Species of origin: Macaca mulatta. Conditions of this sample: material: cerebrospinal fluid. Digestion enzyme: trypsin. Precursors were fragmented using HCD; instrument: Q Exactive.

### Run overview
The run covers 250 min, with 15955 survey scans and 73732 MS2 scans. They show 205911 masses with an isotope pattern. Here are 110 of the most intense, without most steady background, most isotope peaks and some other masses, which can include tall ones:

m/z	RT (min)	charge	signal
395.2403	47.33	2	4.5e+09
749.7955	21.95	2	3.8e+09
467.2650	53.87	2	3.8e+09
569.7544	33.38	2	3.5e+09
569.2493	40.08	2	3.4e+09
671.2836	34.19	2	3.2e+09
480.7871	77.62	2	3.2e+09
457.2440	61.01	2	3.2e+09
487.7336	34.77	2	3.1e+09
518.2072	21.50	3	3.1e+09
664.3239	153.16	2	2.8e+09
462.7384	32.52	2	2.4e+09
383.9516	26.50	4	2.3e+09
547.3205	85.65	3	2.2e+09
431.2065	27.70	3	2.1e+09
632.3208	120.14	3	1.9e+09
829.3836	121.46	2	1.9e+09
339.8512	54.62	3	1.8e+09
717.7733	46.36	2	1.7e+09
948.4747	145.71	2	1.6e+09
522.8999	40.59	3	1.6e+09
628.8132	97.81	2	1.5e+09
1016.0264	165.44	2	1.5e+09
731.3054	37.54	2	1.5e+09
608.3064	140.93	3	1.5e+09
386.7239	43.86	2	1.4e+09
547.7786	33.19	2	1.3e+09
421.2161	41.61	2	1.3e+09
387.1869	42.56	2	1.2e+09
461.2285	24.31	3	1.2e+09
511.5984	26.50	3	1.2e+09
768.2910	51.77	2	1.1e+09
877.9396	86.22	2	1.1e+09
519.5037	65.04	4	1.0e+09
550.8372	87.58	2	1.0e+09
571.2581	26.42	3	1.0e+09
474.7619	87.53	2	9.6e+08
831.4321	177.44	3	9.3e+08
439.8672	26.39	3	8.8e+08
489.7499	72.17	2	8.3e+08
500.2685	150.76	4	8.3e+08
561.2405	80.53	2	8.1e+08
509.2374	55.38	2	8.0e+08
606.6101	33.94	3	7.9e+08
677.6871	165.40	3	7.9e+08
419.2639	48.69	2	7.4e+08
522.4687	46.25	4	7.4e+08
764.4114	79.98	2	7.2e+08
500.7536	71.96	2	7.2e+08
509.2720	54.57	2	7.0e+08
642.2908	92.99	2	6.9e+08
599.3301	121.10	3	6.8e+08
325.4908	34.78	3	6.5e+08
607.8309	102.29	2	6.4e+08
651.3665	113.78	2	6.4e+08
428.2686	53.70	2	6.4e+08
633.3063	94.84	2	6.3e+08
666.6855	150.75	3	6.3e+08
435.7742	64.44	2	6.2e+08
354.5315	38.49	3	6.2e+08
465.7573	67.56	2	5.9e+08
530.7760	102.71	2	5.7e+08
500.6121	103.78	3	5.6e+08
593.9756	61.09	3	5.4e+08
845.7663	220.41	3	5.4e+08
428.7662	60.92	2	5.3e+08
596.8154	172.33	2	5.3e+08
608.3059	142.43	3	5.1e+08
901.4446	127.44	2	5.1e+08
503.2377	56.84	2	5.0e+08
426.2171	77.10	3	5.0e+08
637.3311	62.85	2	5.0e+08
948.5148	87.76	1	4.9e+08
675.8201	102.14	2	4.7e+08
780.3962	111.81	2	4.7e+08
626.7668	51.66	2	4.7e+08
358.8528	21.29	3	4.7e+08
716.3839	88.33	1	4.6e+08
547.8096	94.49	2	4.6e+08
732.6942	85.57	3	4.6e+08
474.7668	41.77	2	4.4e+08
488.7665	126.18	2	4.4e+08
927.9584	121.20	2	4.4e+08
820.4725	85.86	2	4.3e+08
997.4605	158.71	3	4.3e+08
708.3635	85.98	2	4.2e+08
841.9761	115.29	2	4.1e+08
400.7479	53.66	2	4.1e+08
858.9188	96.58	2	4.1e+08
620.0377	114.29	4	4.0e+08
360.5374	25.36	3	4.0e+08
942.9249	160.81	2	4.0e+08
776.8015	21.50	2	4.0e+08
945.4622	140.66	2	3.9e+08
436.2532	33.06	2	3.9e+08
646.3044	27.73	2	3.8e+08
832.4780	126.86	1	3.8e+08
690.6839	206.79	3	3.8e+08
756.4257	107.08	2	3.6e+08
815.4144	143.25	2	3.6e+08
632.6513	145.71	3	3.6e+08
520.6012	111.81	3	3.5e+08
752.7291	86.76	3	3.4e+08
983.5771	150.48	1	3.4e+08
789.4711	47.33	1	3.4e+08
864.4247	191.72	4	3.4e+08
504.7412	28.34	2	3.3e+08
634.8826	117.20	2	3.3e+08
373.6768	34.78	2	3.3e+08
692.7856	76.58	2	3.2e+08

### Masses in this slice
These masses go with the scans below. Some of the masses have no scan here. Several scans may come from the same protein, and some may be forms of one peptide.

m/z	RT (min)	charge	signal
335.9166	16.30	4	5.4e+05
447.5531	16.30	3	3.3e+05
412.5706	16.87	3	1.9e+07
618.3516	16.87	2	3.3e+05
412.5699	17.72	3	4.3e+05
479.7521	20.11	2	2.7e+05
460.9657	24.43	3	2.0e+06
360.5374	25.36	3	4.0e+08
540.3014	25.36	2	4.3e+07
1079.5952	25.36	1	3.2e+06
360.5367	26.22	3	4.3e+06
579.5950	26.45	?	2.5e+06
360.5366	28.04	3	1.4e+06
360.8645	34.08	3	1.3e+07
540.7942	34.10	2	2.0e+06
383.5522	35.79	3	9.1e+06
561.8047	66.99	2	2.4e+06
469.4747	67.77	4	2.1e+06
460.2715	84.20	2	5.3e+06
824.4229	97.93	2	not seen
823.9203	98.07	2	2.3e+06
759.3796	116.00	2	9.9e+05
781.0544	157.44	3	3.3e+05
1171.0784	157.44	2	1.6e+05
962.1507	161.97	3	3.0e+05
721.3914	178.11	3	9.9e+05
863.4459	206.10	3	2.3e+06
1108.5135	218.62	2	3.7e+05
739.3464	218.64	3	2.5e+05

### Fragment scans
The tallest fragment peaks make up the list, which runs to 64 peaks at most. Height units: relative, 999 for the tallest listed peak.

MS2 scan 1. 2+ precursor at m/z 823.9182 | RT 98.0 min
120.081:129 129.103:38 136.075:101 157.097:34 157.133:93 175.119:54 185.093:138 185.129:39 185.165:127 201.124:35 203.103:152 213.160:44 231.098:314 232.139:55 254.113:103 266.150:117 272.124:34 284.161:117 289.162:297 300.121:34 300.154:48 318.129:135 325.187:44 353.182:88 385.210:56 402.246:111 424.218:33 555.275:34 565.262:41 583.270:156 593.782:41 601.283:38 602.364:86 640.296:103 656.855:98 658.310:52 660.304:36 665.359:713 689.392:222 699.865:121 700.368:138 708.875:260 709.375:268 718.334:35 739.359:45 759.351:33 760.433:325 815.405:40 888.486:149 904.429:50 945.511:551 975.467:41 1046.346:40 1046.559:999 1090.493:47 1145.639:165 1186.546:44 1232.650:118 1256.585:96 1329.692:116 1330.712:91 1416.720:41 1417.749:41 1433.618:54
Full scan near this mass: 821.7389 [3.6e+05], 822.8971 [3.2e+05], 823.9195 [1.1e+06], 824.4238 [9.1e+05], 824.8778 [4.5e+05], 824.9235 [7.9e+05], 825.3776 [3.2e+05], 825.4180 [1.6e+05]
Call: TESPSVTGQASSLLGGR
Confidence in the match: very strong, 99%
Matched peaks: 157.097 internal SP-28 | 175.119 y1 | 185.093 internal SP | 201.124 internal VT | 203.103 a2 | 231.098 b2 | 232.139 y2 | 254.113 internal SPS-18 | 266.150 internal PSV-18 | 272.124 internal SPS | 284.161 internal PSV | 289.162 y3 | 300.121 b3-18 | 318.129 b3 | 385.210 internal PSVT | 402.246 y4 | 583.270 b6-18 | 601.283 b6 | 602.364 y6 | 665.359 y14^2+ | 689.392 y7 | 699.865 y15-18^2+ | 700.368 y15-17^2+ | 708.875 y15^2+ | 709.375 y15^2+ isotope | 759.351 b8 | 760.433 y8 | 815.405 parent-17^2+ | 888.486 y9 | 945.511 y10 | 1046.559 y11 | 1145.639 y12 | 1232.650 y13

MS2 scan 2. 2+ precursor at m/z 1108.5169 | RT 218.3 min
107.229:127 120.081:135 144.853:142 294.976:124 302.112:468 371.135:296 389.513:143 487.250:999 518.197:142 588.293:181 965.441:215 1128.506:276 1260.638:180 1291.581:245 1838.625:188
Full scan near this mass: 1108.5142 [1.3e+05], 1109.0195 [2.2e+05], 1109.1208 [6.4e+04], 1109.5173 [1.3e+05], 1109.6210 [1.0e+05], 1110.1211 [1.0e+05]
Call: DWSFYLLYYTEFTPNEK
Confidence in the match: strong, 90%
Matched peaks: 120.081 imm F | 302.112 b2 | 371.135 b3-18 | 487.250 y4 | 518.197 b4-18 | 588.293 y5 | 965.441 y8 | 1128.506 y9 | 1291.581 y10

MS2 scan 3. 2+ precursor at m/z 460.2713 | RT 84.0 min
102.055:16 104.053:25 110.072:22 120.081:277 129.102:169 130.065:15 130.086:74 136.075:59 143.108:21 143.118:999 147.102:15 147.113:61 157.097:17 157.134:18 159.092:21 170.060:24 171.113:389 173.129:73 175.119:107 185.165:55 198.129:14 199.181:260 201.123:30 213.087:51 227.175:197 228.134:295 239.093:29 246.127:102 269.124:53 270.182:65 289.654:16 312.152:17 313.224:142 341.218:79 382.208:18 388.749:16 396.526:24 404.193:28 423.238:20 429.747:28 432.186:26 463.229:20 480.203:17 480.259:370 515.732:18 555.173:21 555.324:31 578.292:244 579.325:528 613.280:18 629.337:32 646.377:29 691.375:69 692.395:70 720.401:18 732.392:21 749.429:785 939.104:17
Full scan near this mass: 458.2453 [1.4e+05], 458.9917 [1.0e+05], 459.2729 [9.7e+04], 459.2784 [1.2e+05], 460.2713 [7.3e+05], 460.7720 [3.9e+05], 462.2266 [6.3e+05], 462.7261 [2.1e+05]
Call: AVGLVGTFR
Confidence in the match: very strong, 99%
Matched peaks: 120.081 imm F | 129.102 internal VG-28 | 143.118 a2 | 157.097 internal VG | 171.113 b2 | 175.119 y1 | 228.134 b3 | 270.182 internal VGL | 313.224 a4 | 341.218 b4 | 423.238 y3 | 463.229 y4-17 | 480.259 y4 | 579.325 y5 | 749.429 y7

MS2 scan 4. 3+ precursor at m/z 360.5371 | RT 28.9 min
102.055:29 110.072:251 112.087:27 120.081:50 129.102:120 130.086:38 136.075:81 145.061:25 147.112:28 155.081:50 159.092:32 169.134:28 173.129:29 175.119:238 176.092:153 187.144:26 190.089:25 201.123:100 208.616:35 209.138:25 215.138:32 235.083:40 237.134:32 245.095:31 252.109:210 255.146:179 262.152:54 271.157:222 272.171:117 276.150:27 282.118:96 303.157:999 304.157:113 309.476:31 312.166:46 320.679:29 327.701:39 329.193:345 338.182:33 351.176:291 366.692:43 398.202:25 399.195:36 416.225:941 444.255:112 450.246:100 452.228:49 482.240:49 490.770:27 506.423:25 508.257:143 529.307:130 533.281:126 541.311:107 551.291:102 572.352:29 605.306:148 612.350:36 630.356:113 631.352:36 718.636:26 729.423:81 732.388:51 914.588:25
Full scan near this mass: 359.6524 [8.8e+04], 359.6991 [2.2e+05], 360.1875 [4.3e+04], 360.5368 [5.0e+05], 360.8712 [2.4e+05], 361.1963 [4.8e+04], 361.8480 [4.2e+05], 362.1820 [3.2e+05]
Call: VNHVTLSGPR
Confidence in the match: very strong, 99%
Matched peaks: 110.072 imm H | 112.087 imm R-17 | 145.061 internal SG | 155.081 internal GP | 173.129 internal VT-28 | 175.119 y1 | 176.092 b3^2+ | 187.144 internal TL-28 | 201.123 internal VT | 208.616 y4^2+ | 209.138 internal HV-28 | 215.138 internal TL | 237.134 internal HV | 252.109 internal NH | 255.146 y2-17 | 272.171 y2 | 276.150 b5^2+ | 312.166 y3-17 | 329.193 y3 | 338.182 internal HVT | 351.176 b3 | 399.195 y4-17 | 416.225 y4 | 450.246 b4 | 452.228 internal NHVT | 490.770 y9^2+ | 529.307 y5 | 533.281 b5-18 | 551.291 b5 | 612.350 y6-18 | 630.356 y6 | 729.423 y7

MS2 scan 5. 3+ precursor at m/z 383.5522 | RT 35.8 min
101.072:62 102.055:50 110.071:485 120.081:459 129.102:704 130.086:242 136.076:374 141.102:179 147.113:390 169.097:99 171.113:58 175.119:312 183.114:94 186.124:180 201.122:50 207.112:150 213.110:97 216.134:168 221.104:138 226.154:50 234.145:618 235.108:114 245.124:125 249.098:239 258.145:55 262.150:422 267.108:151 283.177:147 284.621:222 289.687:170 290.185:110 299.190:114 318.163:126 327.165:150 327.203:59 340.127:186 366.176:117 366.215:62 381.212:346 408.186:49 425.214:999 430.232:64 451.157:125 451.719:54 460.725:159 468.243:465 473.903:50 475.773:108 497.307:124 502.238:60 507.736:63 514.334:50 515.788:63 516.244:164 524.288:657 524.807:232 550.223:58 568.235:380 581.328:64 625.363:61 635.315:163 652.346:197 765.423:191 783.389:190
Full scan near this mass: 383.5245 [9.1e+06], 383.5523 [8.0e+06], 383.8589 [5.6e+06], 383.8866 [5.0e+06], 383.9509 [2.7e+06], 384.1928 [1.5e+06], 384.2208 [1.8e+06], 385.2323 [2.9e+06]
Call: TPK(cam)IQVYSR
Confidence in the match: moderate, 75%
Matched peaks: 101.072 imm Q | 136.076 imm Y | 171.113 a2 | 175.119 y1 | 213.110 y3^2+ | 245.124 y2-17 | 262.150 y2 | 318.163 y5-17^2+ | 366.215 b3-18 | 408.186 y3-17 | 425.214 y3 | 475.773 y7^2+ | 497.307 b4 | 515.788 y8-17^2+ | 625.363 b5 | 635.315 y5-17 | 652.346 y5 | 765.423 y6

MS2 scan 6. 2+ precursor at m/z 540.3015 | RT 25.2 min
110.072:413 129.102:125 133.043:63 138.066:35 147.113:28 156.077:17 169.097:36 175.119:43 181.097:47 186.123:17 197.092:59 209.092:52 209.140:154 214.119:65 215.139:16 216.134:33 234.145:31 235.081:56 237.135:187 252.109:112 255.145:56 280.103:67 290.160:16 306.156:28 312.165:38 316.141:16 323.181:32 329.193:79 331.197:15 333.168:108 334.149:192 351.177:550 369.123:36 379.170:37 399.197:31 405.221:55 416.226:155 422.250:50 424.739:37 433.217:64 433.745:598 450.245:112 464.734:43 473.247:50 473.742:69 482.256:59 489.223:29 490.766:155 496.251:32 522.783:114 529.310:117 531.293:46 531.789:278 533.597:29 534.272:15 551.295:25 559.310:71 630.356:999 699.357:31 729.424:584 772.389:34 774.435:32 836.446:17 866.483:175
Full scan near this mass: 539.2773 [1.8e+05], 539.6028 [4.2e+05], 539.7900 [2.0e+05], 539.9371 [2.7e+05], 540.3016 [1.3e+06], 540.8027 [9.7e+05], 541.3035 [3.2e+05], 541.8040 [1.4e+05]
The same neutral mass as scan 4, at another charge, but 4 min earlier. The peaks in common include that scan's b5, y1, y3, y4, y5, y6, y7 and y9^2+.
Call: VNHVTLSGPR
Confidence in the match: very strong, 99%
Matched peaks: 110.072 imm H | 175.119 y1 | 186.123 a2 | 197.092 b2-17 | 209.140 internal HV-28 | 214.119 b2 | 215.139 internal TL | 237.135 internal HV | 252.109 internal NH | 255.145 y2-17 | 312.165 y3-17 | 323.181 a3 | 329.193 y3 | 333.168 b3-18 | 334.149 b3-17 | 351.177 b3 | 399.197 y4-17 | 416.226 y4 | 422.250 a4 | 424.739 y8-18^2+ | 433.217 b4-17 | 433.745 y8^2+ | 450.245 b4 | 482.256 y9-17^2+ | 490.766 y9^2+ | 529.310 y5 | 531.293 parent-18^2+ | 531.789 parent-17^2+ | 534.272 b5-17 | 551.295 b5 | 630.356 y6 | 729.424 y7 | 866.483 y8

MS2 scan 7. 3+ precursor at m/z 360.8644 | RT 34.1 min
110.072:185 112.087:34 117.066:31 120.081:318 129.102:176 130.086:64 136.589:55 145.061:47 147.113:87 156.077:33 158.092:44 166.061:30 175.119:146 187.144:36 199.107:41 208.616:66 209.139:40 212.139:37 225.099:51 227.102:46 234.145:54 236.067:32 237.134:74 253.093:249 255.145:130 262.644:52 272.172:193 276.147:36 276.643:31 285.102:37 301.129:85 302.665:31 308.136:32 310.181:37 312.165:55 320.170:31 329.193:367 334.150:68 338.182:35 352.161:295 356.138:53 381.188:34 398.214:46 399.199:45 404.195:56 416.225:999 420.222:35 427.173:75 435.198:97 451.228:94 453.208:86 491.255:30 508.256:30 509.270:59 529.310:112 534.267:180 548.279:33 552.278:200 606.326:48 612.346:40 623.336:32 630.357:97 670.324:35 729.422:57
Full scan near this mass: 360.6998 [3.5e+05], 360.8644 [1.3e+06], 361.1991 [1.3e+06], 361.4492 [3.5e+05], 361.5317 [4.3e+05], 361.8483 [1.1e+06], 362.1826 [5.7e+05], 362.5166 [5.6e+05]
Compared with scan 4, this peptide measures about 0.98 Da heavier. Shared peaks include that scan's y1, y2, y3, y4, y4^2+, y5, y6 and y7. Shifted by that mass, divided by the ion's charge: scan 4's b3 to 352.161, b4 to 451.228, b5 to 552.278, b5^2+ to 276.643, y9^2+ to 491.255.
Call: VN(deam)HVTLSGPR
Confidence in the match: very strong, 98%
Matched peaks: 110.072 imm H | 112.087 imm R-17 | 117.066 internal SG-28 | 136.589 y2^2+ | 145.061 internal SG | 158.092 y1-17 | 175.119 y1 | 208.616 y4^2+ | 209.139 internal HV-28 | 225.099 internal N(deam)H-28 | 237.134 internal HV | 253.093 internal N(deam)H | 255.145 y2-17 | 272.172 y2 | 276.643 b5^2+ | 312.165 y3-17 | 320.170 internal HVT-18 | 329.193 y3 | 334.150 b3-18 | 338.182 internal HVT | 352.161 b3 | 398.214 y4-18 | 399.199 y4-17 | 416.225 y4 | 451.228 b4 | 453.208 internal N(deam)HVT | 491.255 y9^2+ | 529.310 y5 | 534.267 b5-18 | 552.278 b5 | 612.346 y6-18 | 630.357 y6 | 729.422 y7

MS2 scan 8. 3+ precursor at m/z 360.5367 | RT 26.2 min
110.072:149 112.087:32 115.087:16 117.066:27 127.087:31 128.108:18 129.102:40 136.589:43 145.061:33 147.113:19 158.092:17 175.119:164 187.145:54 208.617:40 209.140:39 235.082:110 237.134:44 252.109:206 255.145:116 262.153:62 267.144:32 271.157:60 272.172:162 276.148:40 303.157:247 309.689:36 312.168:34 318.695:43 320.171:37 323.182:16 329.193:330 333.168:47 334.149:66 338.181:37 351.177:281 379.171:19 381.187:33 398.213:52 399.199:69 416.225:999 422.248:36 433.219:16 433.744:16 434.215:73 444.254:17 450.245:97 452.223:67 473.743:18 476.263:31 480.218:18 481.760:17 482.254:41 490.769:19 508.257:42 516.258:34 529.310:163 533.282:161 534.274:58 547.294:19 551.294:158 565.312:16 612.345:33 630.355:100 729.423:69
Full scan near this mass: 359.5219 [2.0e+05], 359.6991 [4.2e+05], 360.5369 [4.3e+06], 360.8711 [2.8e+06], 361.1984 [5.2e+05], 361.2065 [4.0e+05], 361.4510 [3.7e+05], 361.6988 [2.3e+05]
Same neutral mass as scan 6, in a different charge state. Shared peaks include that scan's y1, y3, y4, y5, y6, y7, y8^2+ and y9^2+.
Call: VNHVTLSGPR
Confidence in the match: very strong, 99%
Matched peaks: 110.072 imm H | 112.087 imm R-17 | 117.066 internal SG-28 | 136.589 y2^2+ | 145.061 internal SG | 158.092 y1-17 | 175.119 y1 | 208.617 y4^2+ | 209.140 internal HV-28 | 237.134 internal HV | 252.109 internal NH | 255.145 y2-17 | 267.144 b5-18^2+ | 272.172 y2 | 276.148 b5^2+ | 312.168 y3-17 | 320.171 internal HVT-18 | 323.182 a3 | 329.193 y3 | 333.168 b3-18 | 334.149 b3-17 | 338.181 internal HVT | 351.177 b3 | 398.213 y4-18 | 399.199 y4-17 | 416.225 y4 | 422.248 a4 | 433.219 b4-17 | 433.744 y8^2+ | 450.245 b4 | 452.223 internal NHVT | 481.760 y9-18^2+ | 482.254 y9-17^2+ | 490.769 y9^2+ | 529.310 y5 | 533.282 b5-18 | 551.294 b5 | 612.345 y6-18 | 630.355 y6 | 729.423 y7

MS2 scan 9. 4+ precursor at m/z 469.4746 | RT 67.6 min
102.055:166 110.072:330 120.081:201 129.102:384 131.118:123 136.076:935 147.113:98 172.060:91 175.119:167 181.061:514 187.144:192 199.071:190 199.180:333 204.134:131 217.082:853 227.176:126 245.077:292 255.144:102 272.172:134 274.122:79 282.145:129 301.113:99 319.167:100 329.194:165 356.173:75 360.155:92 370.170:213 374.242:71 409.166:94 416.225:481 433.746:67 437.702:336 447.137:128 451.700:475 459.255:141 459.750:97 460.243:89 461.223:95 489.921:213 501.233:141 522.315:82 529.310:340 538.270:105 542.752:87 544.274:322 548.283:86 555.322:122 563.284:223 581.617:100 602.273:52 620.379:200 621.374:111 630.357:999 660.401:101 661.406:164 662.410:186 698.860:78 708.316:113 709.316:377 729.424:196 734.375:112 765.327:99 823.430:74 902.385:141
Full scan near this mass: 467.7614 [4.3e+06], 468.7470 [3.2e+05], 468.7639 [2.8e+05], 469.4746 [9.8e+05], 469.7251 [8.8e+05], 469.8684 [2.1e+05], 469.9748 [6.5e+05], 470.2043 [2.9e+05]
Compared with scan 7, this peptide measures about 794.30 Da heavier. Recurring here: that scan's y1, y2, y3, y4, y5, y6 and y7.
Call: DEYAC(cam)RVN(deam)HVTLSGPR
Confidence in the match: strong, 95%
Matched peaks: 102.055 imm E | 110.072 imm H | 136.076 imm Y | 175.119 y1 | 217.082 a2 | 245.077 b2 | 255.144 y2-17 | 272.172 y2 | 329.194 y3 | 416.225 y4 | 433.746 y8^2+ | 489.921 y13^3+ | 529.310 y5 | 544.274 y14^3+ | 630.357 y6 | 698.860 y12^2+ | 729.424 y7 | 734.375 y13^2+

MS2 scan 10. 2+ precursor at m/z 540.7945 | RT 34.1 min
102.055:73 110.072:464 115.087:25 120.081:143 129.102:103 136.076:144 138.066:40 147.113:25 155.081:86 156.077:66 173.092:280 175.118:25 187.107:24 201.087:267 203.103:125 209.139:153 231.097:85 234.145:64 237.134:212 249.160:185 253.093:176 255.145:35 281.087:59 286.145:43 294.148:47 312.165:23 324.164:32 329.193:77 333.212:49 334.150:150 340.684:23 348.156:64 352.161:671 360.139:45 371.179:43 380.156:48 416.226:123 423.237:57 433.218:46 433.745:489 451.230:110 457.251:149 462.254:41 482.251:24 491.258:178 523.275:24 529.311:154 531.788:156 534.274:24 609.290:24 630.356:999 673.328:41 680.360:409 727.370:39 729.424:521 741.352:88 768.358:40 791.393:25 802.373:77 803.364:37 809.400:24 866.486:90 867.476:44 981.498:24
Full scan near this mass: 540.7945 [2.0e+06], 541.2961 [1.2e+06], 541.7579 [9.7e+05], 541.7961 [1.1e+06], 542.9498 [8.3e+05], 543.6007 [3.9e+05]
The same neutral mass as scan 7, at another charge and at about the same time. Recurring here: scan 7's b4, y1, y3, y4, y5, y6, y7 and y9^2+.
Call: VN(deam)HVTLSGPR
Confidence in the match: very strong, 99%
Matched peaks: 110.072 imm H | 155.081 internal GP | 175.118 y1 | 187.107 a2 | 209.139 internal HV-28 | 237.134 internal HV | 253.093 internal N(deam)H | 255.145 y2-17 | 312.165 y3-17 | 324.164 a3 | 329.193 y3 | 334.150 b3-18 | 352.161 b3 | 416.226 y4 | 423.237 a4 | 433.218 b4-18 | 433.745 y8^2+ | 451.230 b4 | 482.251 y9-18^2+ | 491.258 y9^2+ | 529.311 y5 | 531.788 parent-18^2+ | 630.356 y6 | 729.424 y7 | 866.486 y8

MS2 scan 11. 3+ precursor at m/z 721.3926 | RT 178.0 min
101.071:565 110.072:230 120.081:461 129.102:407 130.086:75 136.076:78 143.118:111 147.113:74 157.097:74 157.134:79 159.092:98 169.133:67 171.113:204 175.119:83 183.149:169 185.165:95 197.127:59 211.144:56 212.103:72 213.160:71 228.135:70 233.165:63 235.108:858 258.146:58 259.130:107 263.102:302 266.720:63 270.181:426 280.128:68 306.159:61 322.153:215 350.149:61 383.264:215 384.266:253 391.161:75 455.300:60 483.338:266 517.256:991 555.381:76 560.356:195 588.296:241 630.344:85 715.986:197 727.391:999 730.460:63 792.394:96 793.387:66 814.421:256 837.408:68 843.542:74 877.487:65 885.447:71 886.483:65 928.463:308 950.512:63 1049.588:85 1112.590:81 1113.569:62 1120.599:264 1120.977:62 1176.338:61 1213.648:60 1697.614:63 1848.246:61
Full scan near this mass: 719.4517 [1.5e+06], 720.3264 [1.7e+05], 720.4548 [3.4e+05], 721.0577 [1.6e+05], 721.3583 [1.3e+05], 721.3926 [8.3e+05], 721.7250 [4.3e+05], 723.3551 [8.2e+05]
Call: DFQPVLHLVALNSPLPGGMR picked at isotope +1
Confidence in the match: very strong, 99%
Matched peaks: 101.071 imm Q | 110.072 imm H | 120.081 imm F | 143.118 internal VA-28 | 169.133 internal PV-28 | 171.113 internal VA | 175.119 y1 | 183.149 internal PL-28 | 185.165 internal VL-28 | 197.127 internal PV | 211.144 internal PL | 212.103 internal PGG | 213.160 internal VL | 228.135 internal LN | 235.108 a2 | 259.130 y5^2+ | 263.102 b2 | 306.159 y2 | 391.161 b3 | 517.256 y5 | 560.356 internal PVLHL | 630.344 y6 | 727.391 y7 | 814.421 y8 | 877.487 y17-17^2+ | 928.463 y9 | 950.512 b8 | 1049.588 b9 | 1112.590 y11 | 1120.599 b10

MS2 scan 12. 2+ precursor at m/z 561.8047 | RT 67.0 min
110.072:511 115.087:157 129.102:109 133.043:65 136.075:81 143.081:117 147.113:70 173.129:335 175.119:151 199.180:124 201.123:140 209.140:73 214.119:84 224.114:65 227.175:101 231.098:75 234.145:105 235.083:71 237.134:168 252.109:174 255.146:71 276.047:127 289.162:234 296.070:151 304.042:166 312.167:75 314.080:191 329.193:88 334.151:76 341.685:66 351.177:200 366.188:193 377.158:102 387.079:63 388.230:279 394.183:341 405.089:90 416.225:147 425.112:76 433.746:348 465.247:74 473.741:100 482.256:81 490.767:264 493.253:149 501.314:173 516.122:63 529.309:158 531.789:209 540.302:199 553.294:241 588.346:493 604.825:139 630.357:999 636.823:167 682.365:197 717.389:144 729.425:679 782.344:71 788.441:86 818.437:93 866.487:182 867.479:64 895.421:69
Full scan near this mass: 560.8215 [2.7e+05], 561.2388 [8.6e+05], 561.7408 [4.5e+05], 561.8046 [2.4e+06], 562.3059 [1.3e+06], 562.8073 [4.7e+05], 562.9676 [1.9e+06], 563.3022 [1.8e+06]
Relative to scan 4, the neutral mass is about 43.01 Da heavier. The peaks in common include that scan's y1, y3, y4, y5, y6, y7 and y9^2+. Shifted by that mass: scan 4's b3 to 394.183, b4 to 493.253.
Call: (carb)-VNHVTLSGPR
Confidence in the match: strong, 90%
Matched peaks: 110.072 imm H | 115.087 a1 | 143.081 b1 | 173.129 internal VT-28 | 175.119 y1 | 201.123 internal VT | 209.140 internal HV-28 | 224.114 internal NH-28 | 237.134 internal HV | 252.109 internal NH | 255.146 y2-17 | 312.167 y3-17 | 329.193 y3 | 351.177 internal NHV | 366.188 a3 | 377.158 b3-17 | 394.183 b3 | 416.225 y4 | 433.746 y8^2+ | 482.256 y9-17^2+ | 490.767 y9^2+ | 493.253 b4 | 529.309 y5 | 553.294 parent-17^2+ | 630.357 y6 | 729.425 y7 | 866.487 y8

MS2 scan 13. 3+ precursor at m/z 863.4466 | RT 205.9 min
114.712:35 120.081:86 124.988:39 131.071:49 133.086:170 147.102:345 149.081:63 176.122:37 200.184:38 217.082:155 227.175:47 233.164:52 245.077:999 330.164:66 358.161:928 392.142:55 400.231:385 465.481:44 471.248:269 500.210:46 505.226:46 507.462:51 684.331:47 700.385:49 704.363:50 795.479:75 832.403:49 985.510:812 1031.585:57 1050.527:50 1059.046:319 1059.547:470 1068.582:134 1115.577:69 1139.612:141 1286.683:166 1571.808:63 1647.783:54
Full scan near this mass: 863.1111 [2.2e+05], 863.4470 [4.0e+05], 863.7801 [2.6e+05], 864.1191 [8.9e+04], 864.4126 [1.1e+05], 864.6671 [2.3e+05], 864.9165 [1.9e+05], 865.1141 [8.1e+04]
Call: DELLFPSWEALFAGSEGPLKPGAR picked at isotope +1
Confidence in the match: strong, 90%
Matched peaks: 120.081 imm F | 217.082 a2 | 227.175 internal LL | 245.077 b2 | 330.164 a3 | 358.161 b3 | 400.231 y4 | 471.248 b4 | 500.210 internal PSWE | 684.331 internal PSWEAL | 700.385 y14^2+ | 795.479 y8 | 985.510 y19^2+ | 1050.527 y20-17^2+ | 1059.046 y20^2+ | 1059.547 y20^2+ isotope | 1068.582 y11 | 1115.577 y21^2+ | 1139.612 y12 | 1286.683 y13

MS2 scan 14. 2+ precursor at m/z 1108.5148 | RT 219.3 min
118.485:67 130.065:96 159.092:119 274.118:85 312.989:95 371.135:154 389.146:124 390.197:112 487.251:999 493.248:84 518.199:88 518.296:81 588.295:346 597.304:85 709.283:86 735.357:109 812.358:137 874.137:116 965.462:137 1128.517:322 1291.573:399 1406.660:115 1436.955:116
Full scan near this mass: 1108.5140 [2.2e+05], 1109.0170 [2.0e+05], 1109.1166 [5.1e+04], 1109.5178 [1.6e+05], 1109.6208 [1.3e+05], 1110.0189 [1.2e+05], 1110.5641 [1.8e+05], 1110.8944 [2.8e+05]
Same precursor as scan 2. The peaks in common include that scan's y4, y5, y8, y9 and y10.
Call: DWSFYLLYYTEFTPNEK
Confidence in the match: very strong, 99%
Matched peaks: 159.092 imm W | 274.118 a2 | 371.135 b3-18 | 389.146 b3 | 390.197 y3 | 487.251 y4 | 518.199 b4-18 | 588.295 y5 | 735.357 y6 | 812.358 b6 | 965.462 y8 | 1128.517 y9 | 1291.573 y10

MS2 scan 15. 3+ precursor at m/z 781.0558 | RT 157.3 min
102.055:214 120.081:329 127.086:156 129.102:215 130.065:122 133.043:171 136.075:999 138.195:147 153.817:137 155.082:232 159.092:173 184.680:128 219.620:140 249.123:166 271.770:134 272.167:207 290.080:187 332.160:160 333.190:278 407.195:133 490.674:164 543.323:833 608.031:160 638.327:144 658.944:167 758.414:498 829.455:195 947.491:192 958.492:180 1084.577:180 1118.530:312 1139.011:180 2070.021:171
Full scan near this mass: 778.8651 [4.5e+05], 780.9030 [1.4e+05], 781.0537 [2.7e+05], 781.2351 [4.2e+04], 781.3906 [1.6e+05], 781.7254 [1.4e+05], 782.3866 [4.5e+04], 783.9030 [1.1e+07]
Call: GPISYSLAGTYIC(cam)EATNPIGTR
Confidence in the match: strong, 90%
Matched peaks: 102.055 imm E | 127.086 a2 | 133.043 imm C(cam) | 136.075 imm Y | 155.082 b2 | 272.167 y5^2+ | 290.080 internal C(cam)E | 333.190 y3 | 543.323 y5 | 758.414 y7 | 829.455 y8 | 947.491 b10 | 958.492 y9 | 1118.530 y10

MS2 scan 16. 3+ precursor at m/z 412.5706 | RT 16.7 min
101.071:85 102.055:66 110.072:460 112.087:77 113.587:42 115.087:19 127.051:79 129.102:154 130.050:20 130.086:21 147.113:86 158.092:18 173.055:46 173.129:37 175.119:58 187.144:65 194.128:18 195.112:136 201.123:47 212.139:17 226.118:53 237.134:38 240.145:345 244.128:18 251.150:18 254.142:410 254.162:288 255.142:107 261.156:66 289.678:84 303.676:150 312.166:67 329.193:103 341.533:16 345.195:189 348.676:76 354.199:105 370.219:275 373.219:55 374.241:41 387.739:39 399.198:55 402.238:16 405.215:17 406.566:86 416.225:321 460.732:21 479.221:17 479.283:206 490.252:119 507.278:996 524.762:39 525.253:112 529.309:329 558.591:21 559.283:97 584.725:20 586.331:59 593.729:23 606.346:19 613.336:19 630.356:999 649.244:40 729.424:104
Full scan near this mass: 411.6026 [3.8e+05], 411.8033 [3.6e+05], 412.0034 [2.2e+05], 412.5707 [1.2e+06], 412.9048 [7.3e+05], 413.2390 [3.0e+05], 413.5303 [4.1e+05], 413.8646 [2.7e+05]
Against scan 4, this peptide measures about 156.10 Da heavier. The peaks in common include scan 4's y1, y3, y4, y5, y6 and y7. Moved by the same mass, divided by the ion's charge: scan 4's b3 to 507.278 (b4 here), b3^2+ to 254.142 (b4^2+ here), b4 to 606.346 (b5 here), b5^2+ to 354.199 (b6^2+ here).
Call: RVNHVTLSGPR
Confidence in the match: very strong, 99%
Matched peaks: 110.072 imm H | 112.087 imm R-17 | 158.092 y1-17 | 173.129 internal VT-28 | 175.119 y1 | 201.123 internal VT | 237.134 internal HV | 254.142 b4^2+ | 254.162 y2-18 | 255.142 y2-17 | 303.676 b5^2+ | 312.166 y3-17 | 329.193 y3 | 345.195 b6-18^2+ | 354.199 b6^2+ | 370.219 b3 | 399.198 y4-17 | 406.566 parent-18^3+ | 416.225 y4 | 479.283 a4 | 490.252 b4-17 | 507.278 b4 | 529.309 y5 | 606.346 b5 | 630.356 y6 | 729.424 y7

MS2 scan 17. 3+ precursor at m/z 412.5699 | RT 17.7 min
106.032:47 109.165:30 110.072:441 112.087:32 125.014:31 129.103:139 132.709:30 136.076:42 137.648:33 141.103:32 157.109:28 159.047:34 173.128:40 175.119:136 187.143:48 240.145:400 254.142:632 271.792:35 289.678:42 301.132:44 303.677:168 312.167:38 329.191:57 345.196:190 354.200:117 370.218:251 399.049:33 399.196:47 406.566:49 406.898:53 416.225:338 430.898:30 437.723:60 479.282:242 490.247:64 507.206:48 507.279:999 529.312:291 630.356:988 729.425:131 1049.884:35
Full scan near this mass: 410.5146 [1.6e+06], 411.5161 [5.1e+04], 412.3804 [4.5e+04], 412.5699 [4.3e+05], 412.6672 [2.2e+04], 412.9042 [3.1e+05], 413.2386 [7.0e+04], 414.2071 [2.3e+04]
The same precursor as scan 16. Recurring here: scan 16's b5^2+, b6^2+, y1, y3, y4, y5, y6 and y7.
Call: RVNHVTLSGPR
Confidence in the match: very strong, 99%
Matched peaks: 110.072 imm H | 112.087 imm R-17 | 157.109 y1-18 | 175.119 y1 | 254.142 b4^2+ | 303.677 b5^2+ | 312.167 y3-17 | 329.191 y3 | 345.196 b6-18^2+ | 354.200 b6^2+ | 370.218 b3 | 399.196 y4-17 | 406.566 parent-18^3+ | 406.898 parent-17^3+ | 416.225 y4 | 479.282 a4 | 490.247 b4-17 | 507.279 b4 | 529.312 y5 | 630.356 y6 | 729.425 y7

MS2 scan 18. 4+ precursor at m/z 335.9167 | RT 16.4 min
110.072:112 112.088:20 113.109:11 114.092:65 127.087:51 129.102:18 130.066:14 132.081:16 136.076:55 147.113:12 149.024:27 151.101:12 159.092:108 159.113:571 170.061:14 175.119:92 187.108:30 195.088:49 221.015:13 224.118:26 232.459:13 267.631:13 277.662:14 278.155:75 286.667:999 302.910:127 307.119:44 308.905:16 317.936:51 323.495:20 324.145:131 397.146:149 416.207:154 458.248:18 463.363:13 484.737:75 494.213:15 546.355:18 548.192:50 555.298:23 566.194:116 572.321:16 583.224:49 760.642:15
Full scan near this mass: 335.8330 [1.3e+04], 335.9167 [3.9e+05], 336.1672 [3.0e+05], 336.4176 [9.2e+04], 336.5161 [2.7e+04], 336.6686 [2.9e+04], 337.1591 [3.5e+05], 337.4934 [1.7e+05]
Call: SVWHGSDPSGRR
Confidence in the match: strong, 90%
Matched peaks: 110.072 imm H | 112.088 imm R-17 | 159.092 imm W | 159.113 a2 | 175.119 y1 | 187.108 b2 | 195.088 internal HG | 277.662 y5-18^2+ | 278.155 y5-17^2+ | 286.667 y5^2+ | 323.495 y9^3+ | 324.145 internal WH | 397.146 internal HGSD | 416.207 y8^2+ | 458.248 y4-17 | 484.737 y9^2+ | 555.298 y5-17 | 572.321 y5

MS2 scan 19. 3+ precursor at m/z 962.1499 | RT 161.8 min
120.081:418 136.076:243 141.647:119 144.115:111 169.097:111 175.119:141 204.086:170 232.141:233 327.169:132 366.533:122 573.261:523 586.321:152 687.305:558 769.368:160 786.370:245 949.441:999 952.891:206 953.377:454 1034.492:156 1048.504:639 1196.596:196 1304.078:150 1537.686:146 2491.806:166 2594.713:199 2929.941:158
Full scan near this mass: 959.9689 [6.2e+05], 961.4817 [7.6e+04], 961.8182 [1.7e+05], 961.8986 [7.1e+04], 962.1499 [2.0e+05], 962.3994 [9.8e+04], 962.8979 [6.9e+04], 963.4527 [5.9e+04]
Call: LTYSIVGNQIQGAPASSFVYVNPEDGR picked at isotope +2
Confidence in the match: strong, 85%
Matched peaks: 120.081 imm F | 136.076 imm Y | 169.097 internal AP | 175.119 y1 | 232.141 y2 | 573.261 y5 | 687.305 y6 | 769.368 y14^2+ | 786.370 y7 | 949.441 y8 | 1048.504 y9

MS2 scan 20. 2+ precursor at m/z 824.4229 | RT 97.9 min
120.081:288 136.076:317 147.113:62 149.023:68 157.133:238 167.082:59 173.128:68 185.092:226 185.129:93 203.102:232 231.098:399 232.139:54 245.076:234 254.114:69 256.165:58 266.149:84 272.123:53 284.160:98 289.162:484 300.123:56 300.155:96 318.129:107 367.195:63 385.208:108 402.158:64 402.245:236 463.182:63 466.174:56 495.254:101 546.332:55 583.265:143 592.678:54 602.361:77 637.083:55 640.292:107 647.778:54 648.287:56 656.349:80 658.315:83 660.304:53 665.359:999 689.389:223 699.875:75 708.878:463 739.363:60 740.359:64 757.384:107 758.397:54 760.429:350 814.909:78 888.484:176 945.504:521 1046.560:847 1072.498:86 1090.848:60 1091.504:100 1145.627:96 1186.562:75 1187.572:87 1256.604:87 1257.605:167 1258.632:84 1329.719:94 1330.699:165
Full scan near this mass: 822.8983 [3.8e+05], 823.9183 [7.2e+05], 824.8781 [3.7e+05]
Call: TESPSVTGQASSLLGGR picked at isotope +1
Confidence in the match: very strong, 99%
Matched peaks: 167.082 internal SP-18 | 185.092 internal SP | 203.102 a2 | 231.098 b2 | 232.139 y2 | 254.114 internal SPS-18 | 266.149 internal PSV-18 | 272.123 internal SPS | 284.160 internal PSV | 289.162 y3 | 300.123 b3-18 | 318.129 b3 | 385.208 internal PSVT | 402.245 y4 | 583.265 b6-18 | 602.361 y6 | 656.349 y14-18^2+ | 665.359 y14^2+ | 689.389 y7 | 699.875 y15-18^2+ | 708.878 y15^2+ | 760.429 y8 | 814.909 parent-18^2+ | 888.484 y9 | 945.504 y10 | 1046.560 y11 | 1145.627 y12 | 1329.719 y14

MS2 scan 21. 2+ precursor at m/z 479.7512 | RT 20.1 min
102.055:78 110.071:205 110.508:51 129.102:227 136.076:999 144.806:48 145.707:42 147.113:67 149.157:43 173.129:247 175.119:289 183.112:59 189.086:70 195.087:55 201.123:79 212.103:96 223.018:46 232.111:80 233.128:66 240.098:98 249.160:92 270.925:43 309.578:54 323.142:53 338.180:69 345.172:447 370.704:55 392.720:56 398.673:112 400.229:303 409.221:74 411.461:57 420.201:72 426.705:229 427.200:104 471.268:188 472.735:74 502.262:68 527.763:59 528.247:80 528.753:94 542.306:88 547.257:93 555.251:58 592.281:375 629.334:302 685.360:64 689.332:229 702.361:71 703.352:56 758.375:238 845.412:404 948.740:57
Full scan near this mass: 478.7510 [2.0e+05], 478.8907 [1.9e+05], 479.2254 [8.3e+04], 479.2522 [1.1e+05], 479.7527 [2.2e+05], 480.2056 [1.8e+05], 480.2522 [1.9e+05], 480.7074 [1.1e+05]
Call: ISESAAPGAR
Confidence in the match: very strong, 99%
Matched peaks: 102.055 imm E | 173.129 a2 | 175.119 y1 | 183.112 b2-18 | 201.123 b2 | 400.229 y4 | 471.268 y5 | 542.306 y6 | 629.334 y7 | 758.375 y8 | 845.412 y9

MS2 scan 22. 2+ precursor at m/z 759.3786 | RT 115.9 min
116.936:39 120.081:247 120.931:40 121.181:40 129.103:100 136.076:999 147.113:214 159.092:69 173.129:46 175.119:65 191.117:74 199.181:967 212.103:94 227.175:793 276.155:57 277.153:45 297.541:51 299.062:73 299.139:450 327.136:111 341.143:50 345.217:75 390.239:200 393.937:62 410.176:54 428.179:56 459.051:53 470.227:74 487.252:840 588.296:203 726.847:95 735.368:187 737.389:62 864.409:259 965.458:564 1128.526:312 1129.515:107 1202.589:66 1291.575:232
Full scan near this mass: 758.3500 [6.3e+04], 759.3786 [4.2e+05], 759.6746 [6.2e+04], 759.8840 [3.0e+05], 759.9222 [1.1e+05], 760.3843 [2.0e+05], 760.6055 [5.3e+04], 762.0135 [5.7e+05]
Compared with scan 14, the neutral mass is about 698.27 Da lighter. The peaks in common include scan 14's y4, y5, y6, y8, y9 and y10.
Call: LLYYTEFTPNEK
Confidence in the match: very strong, 99%
Matched peaks: 120.081 imm F | 129.103 y1-18 | 136.076 imm Y | 147.113 y1 | 199.181 a2 | 212.103 internal PN | 227.175 b2 | 276.155 y2 | 277.153 internal LY | 299.139 internal YY-28 | 327.136 internal YY | 341.143 internal PNE | 390.239 b3 | 428.179 internal YYT | 470.227 y4-17 | 487.252 y4 | 588.296 y5 | 735.368 y6 | 864.409 y7 | 965.458 y8 | 1128.526 y9 | 1291.575 y10

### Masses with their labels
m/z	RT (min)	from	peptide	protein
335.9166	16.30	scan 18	SVWHGSDPSGRR	COL18A1
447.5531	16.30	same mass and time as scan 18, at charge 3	SVWHGSDPSGRR	COL18A1
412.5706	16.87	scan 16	RVNHVTLSGPR	B2M
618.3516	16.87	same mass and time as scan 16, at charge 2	RVNHVTLSGPR	B2M
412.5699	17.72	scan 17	RVNHVTLSGPR	B2M
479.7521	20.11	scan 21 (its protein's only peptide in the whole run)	ISESAAPGAR	Protocadherin gamma-C5 (F6S1W0) (rests on one peptide)
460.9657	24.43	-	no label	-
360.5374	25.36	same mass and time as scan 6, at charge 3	VNHVTLSGPR	B2M
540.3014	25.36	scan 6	VNHVTLSGPR	B2M
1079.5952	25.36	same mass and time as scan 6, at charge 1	VNHVTLSGPR	B2M
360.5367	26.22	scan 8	VNHVTLSGPR	B2M
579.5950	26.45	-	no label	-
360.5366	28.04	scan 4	VNHVTLSGPR	B2M
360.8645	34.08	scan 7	VN(deam)HVTLSGPR	B2M
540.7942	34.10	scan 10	VN(deam)HVTLSGPR	B2M
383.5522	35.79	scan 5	TPK(cam)IQVYSR (uncertain)	B2M, if the peptide is right
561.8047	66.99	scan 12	(carb)-VNHVTLSGPR	B2M
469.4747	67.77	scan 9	DEYAC(cam)RVN(deam)HVTLSGPR	B2M
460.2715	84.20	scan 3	AVGLVGTFR	COL18A1
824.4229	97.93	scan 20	TESPSVTGQASSLLGGR picked at isotope +1	COL18A1
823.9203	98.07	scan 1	TESPSVTGQASSLLGGR	COL18A1
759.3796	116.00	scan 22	LLYYTEFTPNEK	B2M
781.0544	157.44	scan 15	GPISYSLAGTYIC(cam)EATNPIGTR	NECTIN1
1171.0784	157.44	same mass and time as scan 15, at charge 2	GPISYSLAGTYIC(cam)EATNPIGTR	NECTIN1
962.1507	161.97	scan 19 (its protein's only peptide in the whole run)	LTYSIVGNQIQGAPASSFVYVNPEDGR picked at isotope +2	Protocadherin gamma-C5 (F6S1W0) (rests on one peptide)
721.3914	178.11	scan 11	DFQPVLHLVALNSPLPGGMR picked at isotope +1	COL18A1
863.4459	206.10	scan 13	DELLFPSWEALFAGSEGPLKPGAR picked at isotope +1	COL18A1
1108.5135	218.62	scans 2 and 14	DWSFYLLYYTEFTPNEK	B2M
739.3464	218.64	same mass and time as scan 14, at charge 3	DWSFYLLYYTEFTPNEK	B2M

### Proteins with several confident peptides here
- Scans 1, 3, 11, 13, 18 and 20: 5 peptides of Collagen type XVIII alpha 1 chain (COL18A1, F7GIS1). These scans cover residues 1341-1360, 1375-1383, 1412-1435, 1454-1465 and 1476-1492 of its 1519 residues.
- Scans 2, 4, 6, 7, 8, 9, 10, 12, 14, 16, 17 and 22: 5 peptides of Beta-2-microglobulin (B2M, Q6V7J5). These scans cover residues 79-111 of its 119 residues. Scan 5 may belong here too.
- Scans 19 and 21: 2 peptides of Protocadherin gamma-C5 (F6S1W0). These scans cover residues 142-151 and 489-515 of its 944 residues.